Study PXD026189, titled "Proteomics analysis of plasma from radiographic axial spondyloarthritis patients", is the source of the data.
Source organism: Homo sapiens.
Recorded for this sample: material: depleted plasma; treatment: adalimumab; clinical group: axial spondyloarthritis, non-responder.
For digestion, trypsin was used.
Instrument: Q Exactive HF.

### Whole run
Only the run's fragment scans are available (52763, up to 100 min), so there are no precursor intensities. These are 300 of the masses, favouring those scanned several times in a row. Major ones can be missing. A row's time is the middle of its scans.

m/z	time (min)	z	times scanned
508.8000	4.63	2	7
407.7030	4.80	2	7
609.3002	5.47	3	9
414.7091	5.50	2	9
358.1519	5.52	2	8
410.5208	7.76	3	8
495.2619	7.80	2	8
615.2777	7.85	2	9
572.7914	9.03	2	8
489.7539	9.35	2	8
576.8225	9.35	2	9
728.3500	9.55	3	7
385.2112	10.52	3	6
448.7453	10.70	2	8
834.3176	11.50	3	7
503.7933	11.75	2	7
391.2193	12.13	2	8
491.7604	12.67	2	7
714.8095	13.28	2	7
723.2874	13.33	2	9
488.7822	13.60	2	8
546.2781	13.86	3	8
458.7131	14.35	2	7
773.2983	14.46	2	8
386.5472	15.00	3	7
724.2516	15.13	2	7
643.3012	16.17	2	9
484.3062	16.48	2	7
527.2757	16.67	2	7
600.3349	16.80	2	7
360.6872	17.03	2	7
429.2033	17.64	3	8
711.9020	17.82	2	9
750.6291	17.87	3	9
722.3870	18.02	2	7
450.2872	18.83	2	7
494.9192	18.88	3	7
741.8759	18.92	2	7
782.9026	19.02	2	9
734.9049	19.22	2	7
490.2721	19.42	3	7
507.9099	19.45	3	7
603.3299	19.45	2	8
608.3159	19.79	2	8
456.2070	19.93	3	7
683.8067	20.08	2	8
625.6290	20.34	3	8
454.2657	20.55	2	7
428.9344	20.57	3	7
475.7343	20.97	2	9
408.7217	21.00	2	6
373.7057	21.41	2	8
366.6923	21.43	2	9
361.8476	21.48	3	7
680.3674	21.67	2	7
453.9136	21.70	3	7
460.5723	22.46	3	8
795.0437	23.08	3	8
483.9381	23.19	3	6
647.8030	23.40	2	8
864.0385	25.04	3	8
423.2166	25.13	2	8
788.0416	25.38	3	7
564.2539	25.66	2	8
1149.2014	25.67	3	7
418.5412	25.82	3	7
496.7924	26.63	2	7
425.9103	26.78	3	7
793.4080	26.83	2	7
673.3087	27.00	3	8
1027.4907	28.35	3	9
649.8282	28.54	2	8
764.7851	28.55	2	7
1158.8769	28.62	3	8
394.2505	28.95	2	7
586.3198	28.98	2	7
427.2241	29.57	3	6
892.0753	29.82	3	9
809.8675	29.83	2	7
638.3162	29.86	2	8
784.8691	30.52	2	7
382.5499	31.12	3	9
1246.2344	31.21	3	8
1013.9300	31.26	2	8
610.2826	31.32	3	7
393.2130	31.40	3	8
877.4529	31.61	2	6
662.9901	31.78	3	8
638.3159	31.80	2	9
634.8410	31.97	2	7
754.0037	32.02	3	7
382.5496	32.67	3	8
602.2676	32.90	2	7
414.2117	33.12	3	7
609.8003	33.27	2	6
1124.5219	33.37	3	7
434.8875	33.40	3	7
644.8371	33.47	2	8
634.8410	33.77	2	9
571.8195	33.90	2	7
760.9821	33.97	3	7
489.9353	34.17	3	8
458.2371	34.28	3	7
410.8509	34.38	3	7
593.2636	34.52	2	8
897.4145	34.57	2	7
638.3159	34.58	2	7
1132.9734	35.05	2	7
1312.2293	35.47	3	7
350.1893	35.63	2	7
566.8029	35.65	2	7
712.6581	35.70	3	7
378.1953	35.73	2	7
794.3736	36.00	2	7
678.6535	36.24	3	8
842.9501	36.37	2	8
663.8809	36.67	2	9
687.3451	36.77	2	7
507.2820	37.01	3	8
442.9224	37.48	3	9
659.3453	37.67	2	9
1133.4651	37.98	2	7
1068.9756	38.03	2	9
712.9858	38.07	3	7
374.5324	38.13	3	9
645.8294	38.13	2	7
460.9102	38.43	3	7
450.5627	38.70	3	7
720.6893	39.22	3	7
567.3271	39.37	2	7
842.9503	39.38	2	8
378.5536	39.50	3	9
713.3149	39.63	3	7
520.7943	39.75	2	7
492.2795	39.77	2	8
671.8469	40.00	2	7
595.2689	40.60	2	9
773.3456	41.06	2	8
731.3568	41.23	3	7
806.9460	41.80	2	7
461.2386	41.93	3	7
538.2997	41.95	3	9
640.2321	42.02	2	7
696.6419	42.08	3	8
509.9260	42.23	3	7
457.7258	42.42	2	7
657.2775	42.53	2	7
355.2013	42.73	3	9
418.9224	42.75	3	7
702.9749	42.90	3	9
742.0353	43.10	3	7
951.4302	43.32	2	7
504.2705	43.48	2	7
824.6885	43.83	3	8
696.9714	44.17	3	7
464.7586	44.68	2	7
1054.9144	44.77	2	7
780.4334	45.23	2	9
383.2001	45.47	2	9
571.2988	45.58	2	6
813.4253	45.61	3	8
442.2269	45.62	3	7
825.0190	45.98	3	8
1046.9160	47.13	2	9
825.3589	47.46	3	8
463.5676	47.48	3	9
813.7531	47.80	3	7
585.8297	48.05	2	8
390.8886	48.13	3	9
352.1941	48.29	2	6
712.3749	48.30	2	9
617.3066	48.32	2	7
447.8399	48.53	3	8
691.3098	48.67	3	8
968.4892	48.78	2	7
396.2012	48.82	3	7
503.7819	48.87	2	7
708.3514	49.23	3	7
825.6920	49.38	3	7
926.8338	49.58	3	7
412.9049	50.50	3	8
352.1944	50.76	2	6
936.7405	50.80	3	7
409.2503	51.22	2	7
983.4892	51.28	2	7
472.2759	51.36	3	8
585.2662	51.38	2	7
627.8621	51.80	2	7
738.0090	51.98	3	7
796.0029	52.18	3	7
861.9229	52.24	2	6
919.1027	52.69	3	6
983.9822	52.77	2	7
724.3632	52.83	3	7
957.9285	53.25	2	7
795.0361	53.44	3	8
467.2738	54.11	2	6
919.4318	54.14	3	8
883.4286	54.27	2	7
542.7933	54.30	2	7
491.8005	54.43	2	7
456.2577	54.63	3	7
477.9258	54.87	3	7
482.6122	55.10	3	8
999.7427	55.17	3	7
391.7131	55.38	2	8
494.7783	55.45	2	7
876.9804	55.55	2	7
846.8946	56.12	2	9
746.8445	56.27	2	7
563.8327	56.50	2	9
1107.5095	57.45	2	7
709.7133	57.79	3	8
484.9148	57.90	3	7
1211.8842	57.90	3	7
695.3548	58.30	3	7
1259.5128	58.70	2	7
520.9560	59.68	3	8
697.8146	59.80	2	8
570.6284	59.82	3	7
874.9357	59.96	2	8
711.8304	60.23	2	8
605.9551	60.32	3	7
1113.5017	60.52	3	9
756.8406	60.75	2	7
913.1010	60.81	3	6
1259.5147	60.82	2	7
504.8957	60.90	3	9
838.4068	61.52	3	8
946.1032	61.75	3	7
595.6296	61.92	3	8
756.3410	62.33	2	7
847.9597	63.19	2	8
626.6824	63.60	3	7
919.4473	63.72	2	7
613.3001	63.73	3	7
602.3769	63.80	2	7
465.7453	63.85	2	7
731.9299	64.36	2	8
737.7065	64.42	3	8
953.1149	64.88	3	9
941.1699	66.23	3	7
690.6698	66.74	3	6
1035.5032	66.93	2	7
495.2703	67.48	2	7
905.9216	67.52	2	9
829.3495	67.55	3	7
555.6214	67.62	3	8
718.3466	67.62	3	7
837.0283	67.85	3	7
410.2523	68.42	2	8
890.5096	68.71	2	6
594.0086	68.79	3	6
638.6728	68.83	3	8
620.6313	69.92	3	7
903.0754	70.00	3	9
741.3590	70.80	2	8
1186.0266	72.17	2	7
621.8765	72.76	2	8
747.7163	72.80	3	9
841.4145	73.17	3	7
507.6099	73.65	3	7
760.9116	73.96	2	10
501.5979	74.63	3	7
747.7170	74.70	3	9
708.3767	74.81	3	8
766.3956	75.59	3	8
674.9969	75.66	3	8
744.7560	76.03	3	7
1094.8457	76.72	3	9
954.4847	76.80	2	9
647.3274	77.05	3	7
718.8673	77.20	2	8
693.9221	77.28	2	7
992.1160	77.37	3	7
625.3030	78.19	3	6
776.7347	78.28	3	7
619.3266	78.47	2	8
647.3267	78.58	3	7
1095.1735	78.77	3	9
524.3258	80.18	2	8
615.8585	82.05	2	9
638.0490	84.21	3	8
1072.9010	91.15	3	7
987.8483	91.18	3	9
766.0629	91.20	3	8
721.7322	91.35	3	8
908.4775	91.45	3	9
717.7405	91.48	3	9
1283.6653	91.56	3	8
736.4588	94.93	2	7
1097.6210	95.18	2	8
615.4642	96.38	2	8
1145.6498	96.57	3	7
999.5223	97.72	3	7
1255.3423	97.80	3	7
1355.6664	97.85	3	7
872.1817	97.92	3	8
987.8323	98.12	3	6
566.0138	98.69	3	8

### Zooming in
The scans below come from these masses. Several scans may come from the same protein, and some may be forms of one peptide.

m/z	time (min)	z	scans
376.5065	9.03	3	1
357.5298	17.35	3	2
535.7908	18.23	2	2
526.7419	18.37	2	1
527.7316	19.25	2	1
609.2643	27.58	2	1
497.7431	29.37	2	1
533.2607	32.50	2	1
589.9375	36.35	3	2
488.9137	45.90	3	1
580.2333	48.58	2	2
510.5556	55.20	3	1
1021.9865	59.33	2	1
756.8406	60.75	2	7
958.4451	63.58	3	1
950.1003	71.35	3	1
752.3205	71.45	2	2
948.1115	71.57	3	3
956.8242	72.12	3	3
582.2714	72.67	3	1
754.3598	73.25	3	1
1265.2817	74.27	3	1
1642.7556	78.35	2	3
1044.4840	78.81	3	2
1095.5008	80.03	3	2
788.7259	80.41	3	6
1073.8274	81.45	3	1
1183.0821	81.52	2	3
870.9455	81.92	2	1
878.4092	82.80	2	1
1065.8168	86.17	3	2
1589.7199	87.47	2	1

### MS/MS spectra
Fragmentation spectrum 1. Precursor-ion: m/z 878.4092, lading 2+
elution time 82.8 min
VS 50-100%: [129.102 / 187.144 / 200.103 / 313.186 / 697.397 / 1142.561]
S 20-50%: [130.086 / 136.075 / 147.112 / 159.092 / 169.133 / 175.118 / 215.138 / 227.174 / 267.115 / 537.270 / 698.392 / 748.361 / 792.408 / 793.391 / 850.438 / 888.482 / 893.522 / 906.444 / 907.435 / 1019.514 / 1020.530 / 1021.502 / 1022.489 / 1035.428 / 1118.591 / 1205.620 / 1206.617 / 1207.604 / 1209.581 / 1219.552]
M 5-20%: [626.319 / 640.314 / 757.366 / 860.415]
Proposed peptide: DREWFWDLATGTMK
Confidence: 80%
Other possibilities: none close
Identified fragments: 147.112: y1; 537.270: y5; 1022.489: y9; 1035.428: b7; 1219.552: b9; 129.102: y1-H2O; 130.086: y1-NH3; 159.092: immonium W

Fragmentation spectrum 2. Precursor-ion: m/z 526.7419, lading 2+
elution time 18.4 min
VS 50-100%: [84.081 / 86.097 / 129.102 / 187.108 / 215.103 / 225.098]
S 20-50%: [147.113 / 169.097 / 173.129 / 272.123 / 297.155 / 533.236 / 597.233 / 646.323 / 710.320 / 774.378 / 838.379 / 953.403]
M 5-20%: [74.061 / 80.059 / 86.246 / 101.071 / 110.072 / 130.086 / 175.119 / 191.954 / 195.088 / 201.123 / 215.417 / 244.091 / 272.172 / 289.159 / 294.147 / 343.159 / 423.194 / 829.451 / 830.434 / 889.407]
Proposed peptide: VDGALC[Propionamide]M[Oxidation]EK
Confidence: 90%
Other possibilities: none close
Identified fragments: 147.113: y1; 423.194: y3; 597.233: y4; 710.320: y5; 838.379: y7; 953.403: y8; 215.103: b2; 272.123: b3; 343.159: b4; 129.102: y1-H2O; 130.086: y1-NH3; 533.236: y4-CH4SO; 646.323: y5-CH4SO; 774.378: y7-CH4SO; 889.407: y8-CH4SO; 187.108: a2; 244.091: int DGA; 84.081: immonium K-NH3; 86.097: immonium L/I

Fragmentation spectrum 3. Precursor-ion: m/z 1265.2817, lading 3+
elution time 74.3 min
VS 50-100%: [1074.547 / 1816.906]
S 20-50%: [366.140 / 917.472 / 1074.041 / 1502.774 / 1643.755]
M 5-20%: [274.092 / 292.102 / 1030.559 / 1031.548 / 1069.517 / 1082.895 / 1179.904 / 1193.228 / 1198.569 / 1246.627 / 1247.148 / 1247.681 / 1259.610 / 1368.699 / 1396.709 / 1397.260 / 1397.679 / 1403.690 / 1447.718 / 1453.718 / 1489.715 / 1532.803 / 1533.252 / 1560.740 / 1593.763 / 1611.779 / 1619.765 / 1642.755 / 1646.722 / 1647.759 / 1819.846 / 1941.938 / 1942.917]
Proposed peptide: no confident match

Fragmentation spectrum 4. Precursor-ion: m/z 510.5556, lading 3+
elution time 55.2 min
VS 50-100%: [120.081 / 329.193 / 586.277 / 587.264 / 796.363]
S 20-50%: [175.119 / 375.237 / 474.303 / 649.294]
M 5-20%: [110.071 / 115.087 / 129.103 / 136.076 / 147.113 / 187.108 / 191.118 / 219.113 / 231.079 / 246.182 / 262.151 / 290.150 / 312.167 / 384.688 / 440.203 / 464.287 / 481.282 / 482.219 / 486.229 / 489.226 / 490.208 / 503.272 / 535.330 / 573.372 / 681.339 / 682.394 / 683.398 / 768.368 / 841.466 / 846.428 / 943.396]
Proposed peptide: DVRDYFM[Oxidation]PC[Carbamidomethyl]PGR picked at isotope +1
Confidence: 35%
Other possibilities: none close
Identified fragments: 175.119: y1; 329.193: y3; 489.226: y4; 586.277: y5; 486.229: b4; 649.294: b5; 796.363: b6; 943.396: b7; 312.167: y3-NH3; 187.108: a2; 768.368: a6; 120.081: immonium F; 136.076: immonium Y

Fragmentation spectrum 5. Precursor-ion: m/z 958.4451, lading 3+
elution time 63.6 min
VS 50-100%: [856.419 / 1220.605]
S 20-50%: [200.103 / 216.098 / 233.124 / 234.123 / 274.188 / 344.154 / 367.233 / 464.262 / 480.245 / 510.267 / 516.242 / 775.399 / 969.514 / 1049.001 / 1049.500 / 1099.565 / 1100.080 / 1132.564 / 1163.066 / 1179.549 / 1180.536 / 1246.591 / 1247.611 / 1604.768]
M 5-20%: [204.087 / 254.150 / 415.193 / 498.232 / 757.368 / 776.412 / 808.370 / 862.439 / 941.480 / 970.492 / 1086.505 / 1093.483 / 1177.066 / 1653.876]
Proposed peptide: SGAQATWTELPW[Dioxidation]PHEKVDGALC[Carbamidomethyl]MEK
Confidence: 35%
Other possibilities: none close
Identified fragments: 808.370: y7; 757.368: y13^2; 1086.505: y18^2; 1179.549: y19^2; 216.098: b3; 344.154: b4; 415.193: b5; 516.242: b6; 498.232: b6-H2O

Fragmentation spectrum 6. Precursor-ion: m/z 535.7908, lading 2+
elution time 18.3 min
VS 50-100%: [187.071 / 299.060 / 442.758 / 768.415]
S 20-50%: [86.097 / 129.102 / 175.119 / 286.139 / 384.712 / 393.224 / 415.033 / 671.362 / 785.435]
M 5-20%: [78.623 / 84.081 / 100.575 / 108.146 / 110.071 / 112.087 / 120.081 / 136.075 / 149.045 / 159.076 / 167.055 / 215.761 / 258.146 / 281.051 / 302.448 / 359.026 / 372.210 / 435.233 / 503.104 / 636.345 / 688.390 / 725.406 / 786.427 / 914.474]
Proposed peptide: GEVPPRYPR
Confidence: 99%
Other possibilities: none close
Identified fragments: 175.119: y1; 435.233: y3; 688.390: y5; 785.435: y6; 393.224: y6^2; 442.758: y7^2; 187.071: b2; 286.139: b3; 636.345: b6; 671.362: y5-NH3; 768.415: y6-NH3; 384.712: y6-NH3^2; 159.076: a2; 258.146: a3; 112.087: immonium R-NH3; 136.075: immonium Y

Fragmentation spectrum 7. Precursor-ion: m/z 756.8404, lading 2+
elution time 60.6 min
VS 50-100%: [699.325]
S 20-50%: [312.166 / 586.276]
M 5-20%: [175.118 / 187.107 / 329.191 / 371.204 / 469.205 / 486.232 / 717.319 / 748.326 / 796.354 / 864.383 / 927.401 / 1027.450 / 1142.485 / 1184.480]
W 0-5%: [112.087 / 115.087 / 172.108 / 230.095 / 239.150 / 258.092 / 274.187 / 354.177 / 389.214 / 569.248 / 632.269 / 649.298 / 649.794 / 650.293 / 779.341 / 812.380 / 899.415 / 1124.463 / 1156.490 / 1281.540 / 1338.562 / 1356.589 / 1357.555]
Proposed peptide: DVRDYFMPC[Carbamidomethyl]PGR
Confidence: 99%
Other possibilities: none close
Identified fragments: 175.118: y1; 329.191: y3; 586.276: y5; 717.319: y6; 864.383: y7; 1027.450: y8; 1142.485: y9; 649.794: y10^2; 699.325: y11^2; 371.204: b3; 486.232: b4; 649.298: b5; 796.354: b6; 927.401: b7; 1184.480: b9; 1281.540: b10; 1338.562: b11; 312.166: y3-NH3; 569.248: y5-NH3; 1124.463: y9-H2O; 354.177: b3-NH3; 469.205: b4-NH3; 632.269: b5-NH3; 779.341: b6-NH3; 187.107: a2; 1156.490: a9; 748.326: prec-NH3^2; 230.095: int PC[Carbamidomethyl]-CO; 258.092: int PC[Carbamidomethyl]; 112.087: immonium R-NH3; 650.293: y10^2 M+1

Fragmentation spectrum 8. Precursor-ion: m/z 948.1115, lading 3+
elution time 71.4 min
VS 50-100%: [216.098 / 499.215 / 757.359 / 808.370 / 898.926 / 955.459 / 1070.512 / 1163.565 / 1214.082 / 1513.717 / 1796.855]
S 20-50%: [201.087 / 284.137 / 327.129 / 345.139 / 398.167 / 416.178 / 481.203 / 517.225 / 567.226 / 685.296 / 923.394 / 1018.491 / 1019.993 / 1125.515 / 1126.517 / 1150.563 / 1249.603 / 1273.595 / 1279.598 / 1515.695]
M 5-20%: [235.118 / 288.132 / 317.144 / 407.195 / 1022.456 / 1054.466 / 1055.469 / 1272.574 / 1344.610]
Proposed peptide: SGAQ[Deamidated]ATWTELPWPHEKVDGALC[Carbamidomethyl]MEK
Confidence: 99%
Other possibilities: none close
Identified fragments: 407.195: y3; 567.226: y4; 808.370: y7; 923.394: y8; 1022.456: y9; 1150.563: y10; 1279.598: y11; 1513.717: y13; 757.359: y13^2; 1796.855: y15; 898.926: y15^2; 955.459: y16^2; 1019.993: y17^2; 1070.512: y18^2; 1163.565: y19^2; 1214.082: y20^2; 1249.603: y21^2; 216.098: b3; 345.139: b4; 416.178: b5; 517.225: b6; 327.129: b4-H2O; 398.167: b5-H2O; 499.215: b6-H2O; 685.296: b7-H2O; 1125.515: b11-H2O; 1126.517: b11-NH3; 317.144: a4; 201.087: int AQ[Deamidated]; 235.118: int PH; 284.137: int PW; 288.132: int TW

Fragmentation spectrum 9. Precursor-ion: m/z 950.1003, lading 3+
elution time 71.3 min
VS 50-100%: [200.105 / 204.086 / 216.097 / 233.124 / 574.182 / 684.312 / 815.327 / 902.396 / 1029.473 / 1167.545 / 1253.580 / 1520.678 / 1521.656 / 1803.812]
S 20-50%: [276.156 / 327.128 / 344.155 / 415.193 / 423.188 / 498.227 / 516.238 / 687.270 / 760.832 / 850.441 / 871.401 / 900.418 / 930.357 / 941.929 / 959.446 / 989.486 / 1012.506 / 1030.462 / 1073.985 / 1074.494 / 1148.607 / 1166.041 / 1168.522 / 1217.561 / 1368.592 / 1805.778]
Proposed peptide: SGAQATWTELPWPHEKVDGALC[Trioxidation]M[Oxidation]EK
Confidence: 90%
Other possibilities: none close
Identified fragments: 276.156: y2; 423.188: y3; 574.182: y4; 687.270: y5; 815.327: y7; 930.357: y8; 1520.678: y13; 760.832: y13^2; 1803.812: y15; 902.396: y15^2; 1073.985: y18^2; 1217.561: y20^2; 216.097: b3; 344.155: b4; 415.193: b5; 516.238: b6; 327.128: b4-NH3; 498.227: b6-H2O; 684.312: b7-H2O; 1074.494: y18^2 M+1

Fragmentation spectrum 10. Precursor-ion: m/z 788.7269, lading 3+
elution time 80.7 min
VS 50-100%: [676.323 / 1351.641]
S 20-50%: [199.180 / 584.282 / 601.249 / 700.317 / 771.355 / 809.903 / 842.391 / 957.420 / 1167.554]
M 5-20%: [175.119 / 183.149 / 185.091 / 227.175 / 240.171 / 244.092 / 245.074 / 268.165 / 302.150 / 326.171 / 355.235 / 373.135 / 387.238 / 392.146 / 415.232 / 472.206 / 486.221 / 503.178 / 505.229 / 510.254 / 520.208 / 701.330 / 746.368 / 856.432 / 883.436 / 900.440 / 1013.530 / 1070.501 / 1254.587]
Proposed peptide: LLQDEFPGIPSPLDAAVEC[Carbamidomethyl]HR
Confidence: 99%
Other possibilities: none close
Identified fragments: 175.119: y1; 472.206: y3; 601.249: y4; 700.317: y5; 771.355: y6; 842.391: y7; 957.420: y8; 1070.501: y9; 1167.554: y10; 584.282: y10^2; 1254.587: y11; 1351.641: y12; 676.323: y12^2; 809.903: y15^2; 883.436: y16^2; 227.175: b2; 355.235: b3; 746.368: b6; 900.440: b8; 1013.530: b9; 199.180: a2; 185.091: int PS; 244.092: int QD; 245.074: int DE; 268.165: int PGI; 302.150: int FPG; 326.171: int PLD; 373.135: int QDE; 392.146: int DEF; 415.232: int FPGI; 486.221: int LQDE; 510.254: int PSPLD

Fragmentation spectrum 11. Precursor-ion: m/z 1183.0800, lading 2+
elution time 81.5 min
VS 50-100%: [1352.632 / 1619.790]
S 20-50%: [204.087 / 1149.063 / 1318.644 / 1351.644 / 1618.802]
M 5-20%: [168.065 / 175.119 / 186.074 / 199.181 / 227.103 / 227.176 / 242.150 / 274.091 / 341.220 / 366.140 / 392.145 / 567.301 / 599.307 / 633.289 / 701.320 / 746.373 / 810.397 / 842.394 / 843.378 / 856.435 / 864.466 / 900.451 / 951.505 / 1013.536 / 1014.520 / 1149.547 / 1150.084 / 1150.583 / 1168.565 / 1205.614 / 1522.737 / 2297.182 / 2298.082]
Proposed peptide: no reliable match

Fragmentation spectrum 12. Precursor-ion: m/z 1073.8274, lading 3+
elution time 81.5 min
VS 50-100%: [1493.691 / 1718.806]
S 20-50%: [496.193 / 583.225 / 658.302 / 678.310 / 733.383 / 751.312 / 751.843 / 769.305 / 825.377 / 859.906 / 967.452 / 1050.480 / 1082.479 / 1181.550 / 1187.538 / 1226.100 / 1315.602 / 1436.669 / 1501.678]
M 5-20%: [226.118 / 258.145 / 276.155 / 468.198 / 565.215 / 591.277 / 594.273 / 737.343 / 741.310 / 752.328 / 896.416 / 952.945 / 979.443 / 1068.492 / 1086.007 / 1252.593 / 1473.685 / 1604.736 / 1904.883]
Proposed peptide: DGWHSWPIAHQWPQGPSAVDAAFSWEEK
Confidence: 99%
Other possibilities: none close
Identified fragments: 276.155: y2; 591.277: y4; 678.310: y5; 825.377: y6; 896.416: y7; 967.452: y8; 1082.479: y9; 1181.550: y10; 1252.593: y11; 1436.669: y13; 1493.691: y14; 1718.806: y16; 859.906: y16^2; 1904.883: y17; 952.945: y17^2; 1226.100: y22^2; 496.193: b4; 583.225: b5; 769.305: b6; 979.443: b8; 1050.480: b9; 1187.538: b10; 594.273: b10^2; 1315.602: b11; 658.302: b11^2; 1501.678: b12; 258.145: y2-H2O; 1604.736: y15-NH3; 565.215: b5-H2O; 468.198: a4; 741.310: a6; 1473.685: a12; 226.118: int PQ; 733.383: int PIAHQW

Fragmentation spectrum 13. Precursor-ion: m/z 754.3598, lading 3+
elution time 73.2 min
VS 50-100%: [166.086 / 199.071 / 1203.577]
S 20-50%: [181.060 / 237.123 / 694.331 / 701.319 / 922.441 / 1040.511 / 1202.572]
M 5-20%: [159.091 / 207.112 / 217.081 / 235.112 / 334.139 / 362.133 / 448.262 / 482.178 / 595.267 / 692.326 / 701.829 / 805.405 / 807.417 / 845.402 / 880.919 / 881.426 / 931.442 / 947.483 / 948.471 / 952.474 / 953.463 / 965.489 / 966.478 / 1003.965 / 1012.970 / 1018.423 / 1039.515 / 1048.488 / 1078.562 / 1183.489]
Proposed peptide: C[Carbamidomethyl]SPHLVLSALTSDNHGATYAF
Confidence: 99%
Other possibilities: none close
Identified fragments: 166.086: y1; 237.123: y2; 1183.489: y11; 482.178: b4; 595.267: b5; 694.331: b6; 807.417: b7; 965.489: b9; 1078.562: b10; 845.402: b16^2; 880.919: b17^2; 931.442: b18^2; 1012.970: b19^2; 1048.488: b20^2; 881.426: y17-H2O^2; 947.483: b9-H2O; 922.441: b18-H2O^2; 1003.965: b19-H2O^2

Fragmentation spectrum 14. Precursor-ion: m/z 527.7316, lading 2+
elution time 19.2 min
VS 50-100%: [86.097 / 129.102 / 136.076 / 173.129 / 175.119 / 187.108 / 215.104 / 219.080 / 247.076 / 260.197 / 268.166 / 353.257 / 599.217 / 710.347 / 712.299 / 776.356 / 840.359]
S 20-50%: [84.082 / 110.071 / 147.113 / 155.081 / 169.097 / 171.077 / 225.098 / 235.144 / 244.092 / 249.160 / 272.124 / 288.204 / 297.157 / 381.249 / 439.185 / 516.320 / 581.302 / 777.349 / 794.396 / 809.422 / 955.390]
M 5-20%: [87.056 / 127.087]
Relative to scan 2, this peptide measures about 1.98 Da heavier. The peaks in common include that scan's b2, b3 and y1. Shifted by that mass: that scan's y4 to 599.217, y5 to 712.299, y7 to 840.359, y8 to 955.390.
Proposed peptide: VDGALC[Carbamidomethyl]M[Dioxidation]EK
Confidence: 90%
Other possibilities: none close
Identified fragments: 147.113: y1; 439.185: y3; 599.217: y4; 712.299: y5; 840.359: y7; 955.390: y8; 215.104: b2; 272.124: b3; 129.102: y1-H2O; 187.108: a2; 244.092: int DGA; 84.082: immonium K-NH3; 86.097: immonium L/I

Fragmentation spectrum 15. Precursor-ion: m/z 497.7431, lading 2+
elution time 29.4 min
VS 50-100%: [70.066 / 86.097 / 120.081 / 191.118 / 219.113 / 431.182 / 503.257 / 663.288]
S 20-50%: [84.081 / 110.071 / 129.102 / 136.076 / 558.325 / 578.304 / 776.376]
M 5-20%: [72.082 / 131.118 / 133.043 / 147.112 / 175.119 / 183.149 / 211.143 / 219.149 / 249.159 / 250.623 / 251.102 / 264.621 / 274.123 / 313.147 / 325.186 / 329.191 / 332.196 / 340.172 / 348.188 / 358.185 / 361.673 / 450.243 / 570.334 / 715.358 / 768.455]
Proposed peptide: AFIC[Carbamidomethyl]PGSSR
Confidence: 98%
Other possibilities: none close
Identified fragments: 175.119: y1; 503.257: y5; 663.288: y6; 776.376: y7; 219.113: b2; 332.196: b3; 191.118: a2; 274.123: int IC[Carbamidomethyl]; 70.066: immonium P; 86.097: immonium L/I; 120.081: immonium F; 133.043: immonium C(cam)

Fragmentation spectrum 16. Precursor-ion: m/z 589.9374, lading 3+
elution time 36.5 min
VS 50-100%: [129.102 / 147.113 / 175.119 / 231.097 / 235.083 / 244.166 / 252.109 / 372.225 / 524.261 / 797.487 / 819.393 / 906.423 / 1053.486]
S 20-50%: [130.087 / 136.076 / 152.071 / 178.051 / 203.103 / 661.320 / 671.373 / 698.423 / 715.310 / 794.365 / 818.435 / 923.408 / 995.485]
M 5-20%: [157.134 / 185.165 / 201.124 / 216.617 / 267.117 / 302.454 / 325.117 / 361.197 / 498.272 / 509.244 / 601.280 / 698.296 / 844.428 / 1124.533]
Proposed peptide: NHGATYAFSGTHYWR
Confidence: 99%
Other possibilities: none close
Identified fragments: 175.119: y1; 361.197: y2; 524.261: y3; 661.320: y4; 819.393: y6; 906.423: y7; 1053.486: y8; 1124.533: y9; 252.109: b2; 715.310: b7; 235.083: b2-NH3; 698.296: b7-NH3; 136.076: immonium Y

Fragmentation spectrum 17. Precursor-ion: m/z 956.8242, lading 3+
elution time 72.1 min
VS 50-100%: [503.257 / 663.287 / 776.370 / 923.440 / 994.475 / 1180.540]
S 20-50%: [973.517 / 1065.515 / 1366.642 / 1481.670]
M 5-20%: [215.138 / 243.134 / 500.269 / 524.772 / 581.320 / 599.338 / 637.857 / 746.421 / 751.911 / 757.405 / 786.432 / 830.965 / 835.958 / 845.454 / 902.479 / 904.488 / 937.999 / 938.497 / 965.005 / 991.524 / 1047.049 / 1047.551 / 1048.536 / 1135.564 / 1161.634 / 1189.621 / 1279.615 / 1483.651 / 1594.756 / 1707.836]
Compared with scan 15, this peptide measures about 1873.98 Da heavier. Shared peaks include scan 15's y5, y6 and y7.
Proposed peptide: LEKEVGTPHGIILDSVDAAFIC[Carbamidomethyl]PGSSR
Confidence: 99%
Other possibilities: none close
Identified fragments: 503.257: y5; 663.287: y6; 776.370: y7; 923.440: y8; 994.475: y9; 1065.515: y10; 1180.540: y11; 1279.615: y12; 1366.642: y13; 1481.670: y14; 1594.756: y15; 1707.836: y16; 1135.564: y22^2; 243.134: b2; 500.269: b4; 599.338: b5; 757.405: b7; 991.524: b9; 1048.536: b10; 524.772: b10^2; 1161.634: b11; 581.320: b11^2; 637.857: b12^2; 751.911: b14^2; 902.479: b17^2; 937.999: b18^2; 973.517: b19^2; 1047.049: b20^2; 786.432: b15-H2O^2; 835.958: b16-H2O^2; 965.005: b19-NH3^2; 215.138: a2; 938.497: b18^2 M+1; 1047.551: b20^2 M+1

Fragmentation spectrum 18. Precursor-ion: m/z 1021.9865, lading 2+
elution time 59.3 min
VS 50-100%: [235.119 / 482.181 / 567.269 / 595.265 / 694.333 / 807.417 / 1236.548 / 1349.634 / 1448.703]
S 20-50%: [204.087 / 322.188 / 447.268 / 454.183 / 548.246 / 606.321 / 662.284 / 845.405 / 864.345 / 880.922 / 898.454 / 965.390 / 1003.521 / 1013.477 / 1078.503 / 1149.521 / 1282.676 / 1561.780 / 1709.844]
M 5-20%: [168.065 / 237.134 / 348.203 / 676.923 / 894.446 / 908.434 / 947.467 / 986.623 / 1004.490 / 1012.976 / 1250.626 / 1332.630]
Compared with scan 13, the neutral mass is about 218.10 Da lighter. Recurring here: that scan's b4, b5, b6, b7, b16^2 and b17^2. Shifted by that mass: that scan's y11 to 965.390 (y9 here).
Proposed peptide: C[Carbamidomethyl]SPHLVLSALTSDNHGATY
Confidence: 99%
Other possibilities: none close
Identified fragments: 548.246: y5; 662.284: y6; 864.345: y8; 965.390: y9; 1149.521: y11; 1236.548: y12; 1349.634: y13; 1448.703: y14; 1561.780: y15; 898.454: y17^2; 482.181: b4; 595.265: b5; 694.333: b6; 807.417: b7; 894.446: b8; 845.405: b16^2; 880.922: b17^2; 947.467: b9-H2O; 454.183: a4; 567.269: a5; 1012.976: prec-H2O^2; 1013.477: prec-NH3^2; 235.119: int PH; 348.203: int PHL; 447.268: int PHLV

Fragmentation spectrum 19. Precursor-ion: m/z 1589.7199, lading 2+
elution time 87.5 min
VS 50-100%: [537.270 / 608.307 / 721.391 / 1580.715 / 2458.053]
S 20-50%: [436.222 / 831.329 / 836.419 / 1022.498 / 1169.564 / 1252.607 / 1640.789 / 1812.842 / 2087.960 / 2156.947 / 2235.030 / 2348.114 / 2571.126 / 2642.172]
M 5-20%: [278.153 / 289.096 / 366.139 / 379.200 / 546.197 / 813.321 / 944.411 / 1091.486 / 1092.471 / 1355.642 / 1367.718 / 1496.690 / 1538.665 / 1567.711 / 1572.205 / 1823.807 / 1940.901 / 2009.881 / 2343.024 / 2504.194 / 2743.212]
Proposed peptide: GEC[Carbamidomethyl]QAEGVLFFQGDREWFWDLATGTMK
Confidence: 99%
Other possibilities: none close
Identified fragments: 278.153: y2; 379.200: y3; 436.222: y4; 537.270: y5; 608.307: y6; 721.391: y7; 836.419: y8; 1022.498: y9; 1169.564: y10; 1355.642: y11; 1640.789: y13; 1812.842: y15; 1940.901: y16; 2087.960: y17; 2235.030: y18; 2348.114: y19; 2504.194: y21; 1252.607: y21^2; 1496.690: y25^2; 546.197: b5; 831.329: b8; 944.411: b9; 1091.486: b10; 1538.665: b14; 1823.807: b16; 2009.881: b17; 2156.947: b18; 2343.024: b19; 2458.053: b20; 2571.126: b21; 2642.172: b22; 2743.212: b23; 813.321: b8-H2O; 1580.715: prec-H2O^2; 289.096: int C[Carbamidomethyl]Q

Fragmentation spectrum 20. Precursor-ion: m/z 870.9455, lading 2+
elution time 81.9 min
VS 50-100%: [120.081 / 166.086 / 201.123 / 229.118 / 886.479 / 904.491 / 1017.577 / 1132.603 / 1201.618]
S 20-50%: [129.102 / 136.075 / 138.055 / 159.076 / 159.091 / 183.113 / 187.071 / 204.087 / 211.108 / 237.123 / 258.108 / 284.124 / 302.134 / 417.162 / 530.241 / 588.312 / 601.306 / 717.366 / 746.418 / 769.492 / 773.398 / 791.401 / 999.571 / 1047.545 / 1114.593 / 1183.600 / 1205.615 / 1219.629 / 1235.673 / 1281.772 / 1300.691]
Proposed peptide: EVGTPHGIILDSVDAAF
Confidence: 99%
Other possibilities: none close
Identified fragments: 166.086: y1; 237.123: y2; 229.118: b2; 791.401: b8; 904.491: b9; 1017.577: b10; 1132.603: b11; 1219.629: b12; 717.366: b14^2; 211.108: b2-H2O; 773.398: b8-H2O; 886.479: b9-H2O; 999.571: b10-H2O; 1114.593: b11-H2O; 1201.618: b12-H2O; 1300.691: b13-H2O; 201.123: a2; 159.076: int GT; 187.071: int DA; 258.108: int DAA; 284.124: int DSV-H2O; 302.134: int DSV; 417.162: int DSVD; 120.081: immonium F

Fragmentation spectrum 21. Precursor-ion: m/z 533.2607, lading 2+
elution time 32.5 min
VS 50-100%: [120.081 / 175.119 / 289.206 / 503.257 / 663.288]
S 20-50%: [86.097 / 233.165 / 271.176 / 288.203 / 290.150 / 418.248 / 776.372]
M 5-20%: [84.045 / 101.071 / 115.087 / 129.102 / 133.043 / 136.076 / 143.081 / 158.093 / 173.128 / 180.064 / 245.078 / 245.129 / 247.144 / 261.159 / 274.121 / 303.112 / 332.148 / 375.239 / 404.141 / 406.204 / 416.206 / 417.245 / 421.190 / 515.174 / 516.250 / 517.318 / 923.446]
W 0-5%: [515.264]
Relative to scan 15, the neutral mass is about 71.04 Da heavier. Recurring here: scan 15's y1, y5, y6 and y7. Shifted by that mass: that scan's b2 to 290.150 (b3 here).
Proposed peptide: AAFIC[Carbamidomethyl]PGSSR
Confidence: 99%
Other possibilities: none close
Identified fragments: 175.119: y1; 406.204: y4; 503.257: y5; 663.288: y6; 332.148: y6^2; 776.372: y7; 923.446: y8; 143.081: b2; 290.150: b3; 158.093: y1-NH3; 115.087: a2; 233.165: int FI-CO; 261.159: int FI; 274.121: int IC[Carbamidomethyl]; 421.190: int FIC[Carbamidomethyl]; 86.097: immonium L/I; 120.081: immonium F; 133.043: immonium C(cam)

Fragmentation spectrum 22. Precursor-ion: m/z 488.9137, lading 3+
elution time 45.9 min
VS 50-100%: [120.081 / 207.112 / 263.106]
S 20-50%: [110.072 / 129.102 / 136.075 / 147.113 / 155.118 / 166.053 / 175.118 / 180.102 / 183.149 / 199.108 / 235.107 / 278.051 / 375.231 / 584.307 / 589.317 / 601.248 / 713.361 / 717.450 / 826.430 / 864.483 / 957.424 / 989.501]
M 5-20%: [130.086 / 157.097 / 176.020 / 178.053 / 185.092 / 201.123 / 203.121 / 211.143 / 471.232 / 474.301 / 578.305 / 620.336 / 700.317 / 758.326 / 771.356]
Relative to scan 10, the neutral mass is about 899.44 Da lighter. Shared peaks include that scan's y1, y4, y5, y6 and y8.
Proposed peptide: IPSPLDAAVEC[Carbamidomethyl]HR
Confidence: 99%
Other possibilities: none close
Identified fragments: 175.118: y1; 601.248: y4; 700.317: y5; 771.356: y6; 957.424: y8; 211.143: b2; 864.483: b9; 183.149: a2; 110.072: immonium H

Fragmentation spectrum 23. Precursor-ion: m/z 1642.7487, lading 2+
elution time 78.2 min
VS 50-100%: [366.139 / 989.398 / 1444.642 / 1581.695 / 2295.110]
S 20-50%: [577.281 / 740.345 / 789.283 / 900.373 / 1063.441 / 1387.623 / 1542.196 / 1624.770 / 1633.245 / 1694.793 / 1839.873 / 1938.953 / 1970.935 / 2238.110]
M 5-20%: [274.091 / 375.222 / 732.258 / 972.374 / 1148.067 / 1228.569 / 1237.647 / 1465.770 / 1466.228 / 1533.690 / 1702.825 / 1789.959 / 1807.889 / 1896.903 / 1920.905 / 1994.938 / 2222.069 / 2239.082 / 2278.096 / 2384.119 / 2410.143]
Proposed peptide: SLGPNSC[Carbamidomethyl]SAN[Deamidated]GPGLYLIHGPNLYC[Carbamidomethyl]YSDVEK picked at isotope +1
Confidence: 90%
Other possibilities: none close
Identified fragments: 375.222: y3; 577.281: y5; 740.345: y6; 900.373: y7; 1063.441: y8; 1387.623: y11; 1444.642: y12; 1581.695: y13; 1694.793: y14; 1807.889: y15; 1970.935: y16; 2238.110: y19; 2295.110: y20; 1148.067: y20^2; 2410.143: y21; 1542.196: y28^2; 989.398: b10; 1702.825: b17; 1839.873: b18; 1896.903: b19; 2384.119: b23; 2278.096: y20-NH3; 1533.690: y28-NH3^2; 972.374: b10-NH3; 1633.245: prec-H2O^2

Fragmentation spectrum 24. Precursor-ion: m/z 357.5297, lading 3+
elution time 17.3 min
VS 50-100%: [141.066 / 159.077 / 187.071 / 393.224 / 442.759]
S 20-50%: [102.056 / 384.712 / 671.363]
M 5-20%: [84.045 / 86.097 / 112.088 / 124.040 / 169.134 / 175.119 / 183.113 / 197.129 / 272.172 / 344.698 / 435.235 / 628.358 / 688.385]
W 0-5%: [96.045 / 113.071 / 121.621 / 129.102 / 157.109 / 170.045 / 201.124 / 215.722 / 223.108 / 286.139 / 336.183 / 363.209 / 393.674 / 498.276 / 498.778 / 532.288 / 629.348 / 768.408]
Same neutral mass as scan 6, at another charge. Shared peaks include scan 6's b2, b3, y1, y3, y5, y6^2 and y7^2.
Proposed peptide: GEVPPRYPR
Confidence: 99%
Other possibilities: none close
Identified fragments: 175.119: y1; 272.172: y2; 435.235: y3; 688.385: y5; 344.698: y5^2; 393.224: y6^2; 442.759: y7^2; 187.071: b2; 286.139: b3; 157.109: y1-H2O; 671.363: y5-NH3; 336.183: y5-NH3^2; 768.408: y6-NH3; 384.712: y6-NH3^2; 498.276: y8-H2O^2; 159.077: a2; 169.134: int VP-CO; 197.129: int VP; 84.045: immonium E-H2O; 102.056: immonium E; 112.088: immonium R-NH3; 498.778: y8-H2O^2 M+1

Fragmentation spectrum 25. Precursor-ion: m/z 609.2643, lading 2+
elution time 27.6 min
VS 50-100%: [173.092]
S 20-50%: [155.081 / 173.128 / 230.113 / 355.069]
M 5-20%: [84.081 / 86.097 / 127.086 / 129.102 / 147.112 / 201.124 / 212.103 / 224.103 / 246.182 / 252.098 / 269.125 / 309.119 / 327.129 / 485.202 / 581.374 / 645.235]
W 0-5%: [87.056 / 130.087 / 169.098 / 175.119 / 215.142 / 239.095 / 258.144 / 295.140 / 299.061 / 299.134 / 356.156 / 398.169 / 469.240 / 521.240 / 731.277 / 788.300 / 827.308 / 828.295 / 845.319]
Proposed peptide: SLGPNSC[Carbamidomethyl]SANGPG
Confidence: 85%
Other possibilities: none close
Identified fragments: 173.092: y2; 230.113: y3; 201.124: b2; 258.144: b3; 469.240: b5; 155.081: y2-H2O; 212.103: y3-H2O; 327.129: y4-NH3; 398.169: y5-NH3; 485.202: y6-NH3; 645.235: y7-NH3; 731.277: y8-H2O; 845.319: y9-H2O; 173.128: a2; 269.125: int GPN; 299.134: int PNS; 356.156: int GPNS; 86.097: immonium L/I; 87.056: immonium N

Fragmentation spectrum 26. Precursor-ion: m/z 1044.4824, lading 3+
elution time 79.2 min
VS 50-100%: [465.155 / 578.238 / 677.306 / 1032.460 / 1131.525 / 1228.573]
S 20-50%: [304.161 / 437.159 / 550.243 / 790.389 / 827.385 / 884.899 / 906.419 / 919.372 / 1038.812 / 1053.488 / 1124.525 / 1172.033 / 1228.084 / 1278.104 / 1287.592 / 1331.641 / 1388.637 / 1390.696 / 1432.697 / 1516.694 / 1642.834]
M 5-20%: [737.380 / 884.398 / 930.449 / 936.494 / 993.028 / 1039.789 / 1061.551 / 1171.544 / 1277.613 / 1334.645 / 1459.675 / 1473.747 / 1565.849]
Relative to scan 16, this peptide measures about 1363.63 Da heavier. Recurring here: that scan's y7, y8 and y9.
Proposed peptide: C[Pyro-carbamidomethyl]SPHLVLSALTSDNHGATYAFSGTHYWR
Confidence: 70%
Other possibilities: none close
Identified fragments: 906.419: y7; 1053.488: y8; 1124.525: y9; 1287.592: y10; 1388.637: y11; 1459.675: y12; 1516.694: y13; 827.385: y14^2; 884.398: y15^2; 1171.544: y21^2; 1228.084: y22^2; 1277.613: y23^2; 465.155: b4; 578.238: b5; 677.306: b6; 790.389: b7; 1061.551: b10; 930.449: b9-H2O; 437.159: a4; 550.243: a5; 1038.812: prec-NH3^3; 884.899: y15^2 M+1; 1278.104: y23^2 M+1

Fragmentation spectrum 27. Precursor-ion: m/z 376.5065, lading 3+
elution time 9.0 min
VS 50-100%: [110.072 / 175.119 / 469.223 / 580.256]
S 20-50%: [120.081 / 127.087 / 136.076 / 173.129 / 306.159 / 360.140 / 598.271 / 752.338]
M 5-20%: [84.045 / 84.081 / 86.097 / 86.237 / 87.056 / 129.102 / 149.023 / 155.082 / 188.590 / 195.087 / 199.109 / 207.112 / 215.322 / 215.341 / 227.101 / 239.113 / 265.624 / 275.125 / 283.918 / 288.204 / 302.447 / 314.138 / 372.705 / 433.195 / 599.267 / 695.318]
Proposed peptide: THHGPEYMR
Confidence: 99%
Other possibilities: none close
Identified fragments: 175.119: y1; 306.159: y2; 469.223: y3; 598.271: y4; 695.318: y5; 752.338: y6; 239.113: b2; 188.590: b3^2; 433.195: b4; 265.624: b5^2; 580.256: y4-H2O; 127.087: int GP-CO; 155.082: int GP; 195.087: int HG; 199.109: int PE-CO; 227.101: int PE; 275.125: int HH; 84.045: immonium E-H2O; 110.072: immonium H; 136.076: immonium Y

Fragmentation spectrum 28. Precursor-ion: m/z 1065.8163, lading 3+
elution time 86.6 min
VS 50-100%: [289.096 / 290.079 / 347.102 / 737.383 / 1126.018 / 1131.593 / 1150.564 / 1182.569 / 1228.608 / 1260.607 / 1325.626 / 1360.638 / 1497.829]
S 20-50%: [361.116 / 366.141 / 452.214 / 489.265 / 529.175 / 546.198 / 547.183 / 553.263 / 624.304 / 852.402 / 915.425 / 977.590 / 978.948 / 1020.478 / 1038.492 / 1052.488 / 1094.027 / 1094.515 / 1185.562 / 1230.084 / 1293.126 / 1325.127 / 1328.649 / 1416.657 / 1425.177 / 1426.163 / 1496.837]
Proposed peptide: GEC[Carbamidomethyl]QAEGVLFFQGDREWFWDLATGTM[Oxidation]K picked at isotope +1
Confidence: 85%
Other possibilities: none close
Identified fragments: 452.214: y4; 553.263: y5; 624.304: y6; 737.383: y7; 852.402: y8; 1038.492: y9; 1185.562: y10; 978.948: y16^2; 1052.488: y17^2; 1126.018: y18^2; 1182.569: y19^2; 1260.607: y21^2; 1325.127: y22^2; 1360.638: y23^2; 347.102: b3; 546.198: b5; 489.265: y5-CH4SO; 1020.478: y9-H2O; 1150.564: y19-CH4SO^2; 1228.608: y21-CH4SO^2; 1293.126: y22-CH4SO^2; 1328.649: y23-CH4SO^2; 529.175: b5-NH3; 289.096: int C[Carbamidomethyl]Q; 290.079: int EC[Carbamidomethyl]; 1325.626: y22^2 M+1

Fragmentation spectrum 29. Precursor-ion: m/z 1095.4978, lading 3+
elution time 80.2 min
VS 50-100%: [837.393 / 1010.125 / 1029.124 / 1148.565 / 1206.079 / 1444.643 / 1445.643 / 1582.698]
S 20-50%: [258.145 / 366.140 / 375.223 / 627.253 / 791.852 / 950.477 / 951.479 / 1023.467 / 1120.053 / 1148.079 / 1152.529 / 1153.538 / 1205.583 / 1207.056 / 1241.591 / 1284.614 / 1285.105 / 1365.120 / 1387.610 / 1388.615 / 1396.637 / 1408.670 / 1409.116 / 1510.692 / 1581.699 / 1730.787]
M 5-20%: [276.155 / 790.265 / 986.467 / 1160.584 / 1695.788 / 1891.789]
Proposed peptide: SLGPNSC[Carbamidomethyl]SAN[Deamidated]GPGLYLIHGPN[Deamidated]LYC[Carbamidomethyl]YSDVEK
Confidence: 90%
Other possibilities: none close
Identified fragments: 276.155: y2; 375.223: y3; 1388.615: y11; 1445.643: y12; 1582.698: y13; 791.852: y13^2; 1695.788: y14; 986.467: y16^2; 1120.053: y19^2; 1148.565: y20^2; 1206.079: y21^2; 1241.591: y22^2; 1285.105: y23^2; 1365.120: y24^2; 258.145: b3

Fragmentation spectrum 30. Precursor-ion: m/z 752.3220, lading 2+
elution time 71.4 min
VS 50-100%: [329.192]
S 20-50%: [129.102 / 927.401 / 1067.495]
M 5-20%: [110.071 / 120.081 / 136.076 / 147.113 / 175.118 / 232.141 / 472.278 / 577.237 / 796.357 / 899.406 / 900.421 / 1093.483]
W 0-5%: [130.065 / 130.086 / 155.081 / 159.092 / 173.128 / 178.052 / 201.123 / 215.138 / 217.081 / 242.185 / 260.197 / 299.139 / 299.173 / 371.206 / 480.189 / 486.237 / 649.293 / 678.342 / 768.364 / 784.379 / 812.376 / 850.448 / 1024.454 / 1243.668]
Compared with scan 7, the neutral mass is about 9.04 Da lighter. Recurring here: that scan's b3, b4, b5, b6, b7, y1 and y3. Shifted by that mass: scan 7's y5 to 577.237.
Proposed peptide: DVRDYFMPC[Trioxidation]PGR
Confidence: 90%
Other possibilities: none close
Identified fragments: 175.118: y1; 232.141: y2; 329.192: y3; 480.189: y4; 577.237: y5; 371.206: b3; 486.237: b4; 649.293: b5; 796.357: b6; 927.401: b7; 1024.454: b8; 768.364: a6; 899.406: a7; 155.081: int PG; 120.081: immonium F; 136.076: immonium Y

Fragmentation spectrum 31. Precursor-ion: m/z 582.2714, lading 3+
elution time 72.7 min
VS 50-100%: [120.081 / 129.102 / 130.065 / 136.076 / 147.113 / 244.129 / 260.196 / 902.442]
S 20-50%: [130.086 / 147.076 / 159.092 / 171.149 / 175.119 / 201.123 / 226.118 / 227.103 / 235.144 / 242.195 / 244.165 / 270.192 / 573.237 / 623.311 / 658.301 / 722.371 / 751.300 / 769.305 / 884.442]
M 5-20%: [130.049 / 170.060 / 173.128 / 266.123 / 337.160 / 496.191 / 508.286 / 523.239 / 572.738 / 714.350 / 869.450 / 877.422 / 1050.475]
Relative to scan 12, the neutral mass is about 1474.67 Da lighter. Recurring here: scan 12's b4, b6, b9 and b11^2.
Proposed peptide: DGWHSWPIAHQWPQ
Confidence: 90%
Other possibilities: none close
Identified fragments: 147.076: y1; 244.129: y2; 496.191: b4; 769.305: b6; 1050.475: b9; 658.301: b11^2; 130.049: y1-NH3; 226.118: y2-H2O; 227.103: y2-NH3; 751.300: b6-H2O; 337.160: int AHQ; 523.239: int AHQW; 159.092: immonium W

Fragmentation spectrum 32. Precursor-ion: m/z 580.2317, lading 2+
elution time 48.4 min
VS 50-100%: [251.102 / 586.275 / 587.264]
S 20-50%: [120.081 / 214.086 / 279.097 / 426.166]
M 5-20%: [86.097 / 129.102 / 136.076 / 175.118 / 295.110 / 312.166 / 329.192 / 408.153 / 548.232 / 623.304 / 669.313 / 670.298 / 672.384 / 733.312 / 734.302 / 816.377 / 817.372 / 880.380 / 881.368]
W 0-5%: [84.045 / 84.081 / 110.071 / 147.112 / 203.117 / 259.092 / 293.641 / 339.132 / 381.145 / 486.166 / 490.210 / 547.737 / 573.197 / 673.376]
Proposed peptide: DYFM[Oxidation]PC[Carbamidomethyl]PGR picked at isotope +1
Confidence: 45%
Other possibilities: none close
Identified fragments: 175.118: y1; 329.192: y3; 586.275: y5; 293.641: y5^2; 733.312: y6; 880.380: y7; 279.097: b2; 426.166: b3; 573.197: b4; 312.166: y3-NH3; 669.313: y6-CH4SO; 816.377: y7-CH4SO; 408.153: b3-H2O; 251.102: a2; 547.737: prec-CH4SO^2; 295.110: int FM[Oxidation]; 120.081: immonium F; 136.076: immonium Y

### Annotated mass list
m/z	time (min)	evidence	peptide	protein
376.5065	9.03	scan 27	THHGPEYMR	HPX
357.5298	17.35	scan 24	GEVPPRYPR	HPX
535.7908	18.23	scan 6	GEVPPRYPR	HPX
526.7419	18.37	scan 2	VDGALC[Propionamide]M[Oxidation]EK	HPX
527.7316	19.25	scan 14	VDGALC[Carbamidomethyl]M[Dioxidation]EK	HPX
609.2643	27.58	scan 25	SLGPNSC[Carbamidomethyl]SANGPG	HPX
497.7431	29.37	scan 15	AFIC[Carbamidomethyl]PGSSR	HPX
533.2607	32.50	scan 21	AAFIC[Carbamidomethyl]PGSSR	HPX
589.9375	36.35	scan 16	NHGATYAFSGTHYWR	HPX
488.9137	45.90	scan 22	IPSPLDAAVEC[Carbamidomethyl]HR	HPX
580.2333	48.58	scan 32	DYFM[Oxidation]PC[Carbamidomethyl]PGR picked at isotope +1 (only a guess)	HPX, if the peptide is right
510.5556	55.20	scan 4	DVRDYFM[Oxidation]PC[Carbamidomethyl]PGR picked at isotope +1 (only a guess)	HPX, if the peptide is right
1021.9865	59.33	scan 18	C[Carbamidomethyl]SPHLVLSALTSDNHGATY	HPX
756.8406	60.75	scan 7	DVRDYFMPC[Carbamidomethyl]PGR	HPX
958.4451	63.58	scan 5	SGAQATWTELPW[Dioxidation]PHEKVDGALC[Carbamidomethyl]MEK (only a guess)	HPX, if the peptide is right
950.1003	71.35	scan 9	SGAQATWTELPWPHEKVDGALC[Trioxidation]M[Oxidation]EK	HPX
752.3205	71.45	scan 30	DVRDYFMPC[Trioxidation]PGR	HPX
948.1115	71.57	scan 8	SGAQ[Deamidated]ATWTELPWPHEKVDGALC[Carbamidomethyl]MEK	HPX
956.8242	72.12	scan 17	LEKEVGTPHGIILDSVDAAFIC[Carbamidomethyl]PGSSR	HPX
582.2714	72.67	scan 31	DGWHSWPIAHQWPQ	HPX
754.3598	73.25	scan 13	C[Carbamidomethyl]SPHLVLSALTSDNHGATYAF	HPX
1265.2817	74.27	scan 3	no label	-
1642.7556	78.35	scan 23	SLGPNSC[Carbamidomethyl]SAN[Deamidated]GPGLYLIHGPNLYC[Carbamidomethyl]YSDVEK picked at isotope +1	HPX
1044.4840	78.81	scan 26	C[Pyro-carbamidomethyl]SPHLVLSALTSDNHGATYAFSGTHYWR (uncertain)	HPX, if the peptide is right
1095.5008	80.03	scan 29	SLGPNSC[Carbamidomethyl]SAN[Deamidated]GPGLYLIHGPN[Deamidated]LYC[Carbamidomethyl]YSDVEK	HPX
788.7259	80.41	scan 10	LLQDEFPGIPSPLDAAVEC[Carbamidomethyl]HR	HPX
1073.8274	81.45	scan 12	DGWHSWPIAHQWPQGPSAVDAAFSWEEK	HPX
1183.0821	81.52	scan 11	no label	-
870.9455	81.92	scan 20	EVGTPHGIILDSVDAAF	HPX
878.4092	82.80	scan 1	DREWFWDLATGTMK (uncertain)	HPX, if the peptide is right
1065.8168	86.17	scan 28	GEC[Carbamidomethyl]QAEGVLFFQGDREWFWDLATGTM[Oxidation]K picked at isotope +1	HPX
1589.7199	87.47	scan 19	GEC[Carbamidomethyl]QAEGVLFFQGDREWFWDLATGTMK	HPX

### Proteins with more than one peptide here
- Scans 2, 6, 7, 8, 9, 10, 12, 13, 14, 15, 16, 17, 18, 19, 20, 21, 22, 23, 24, 25, 27, 28, 29, 30 and 31: 19 peptides of Hemopexin (HPX, P02790). These scans cover residues 131-178, 214-234, 248-284, 290-317, 345-371 and 387-441 of its 462 residues. Scans 1, 4, 5, 26 and 32 may belong here too.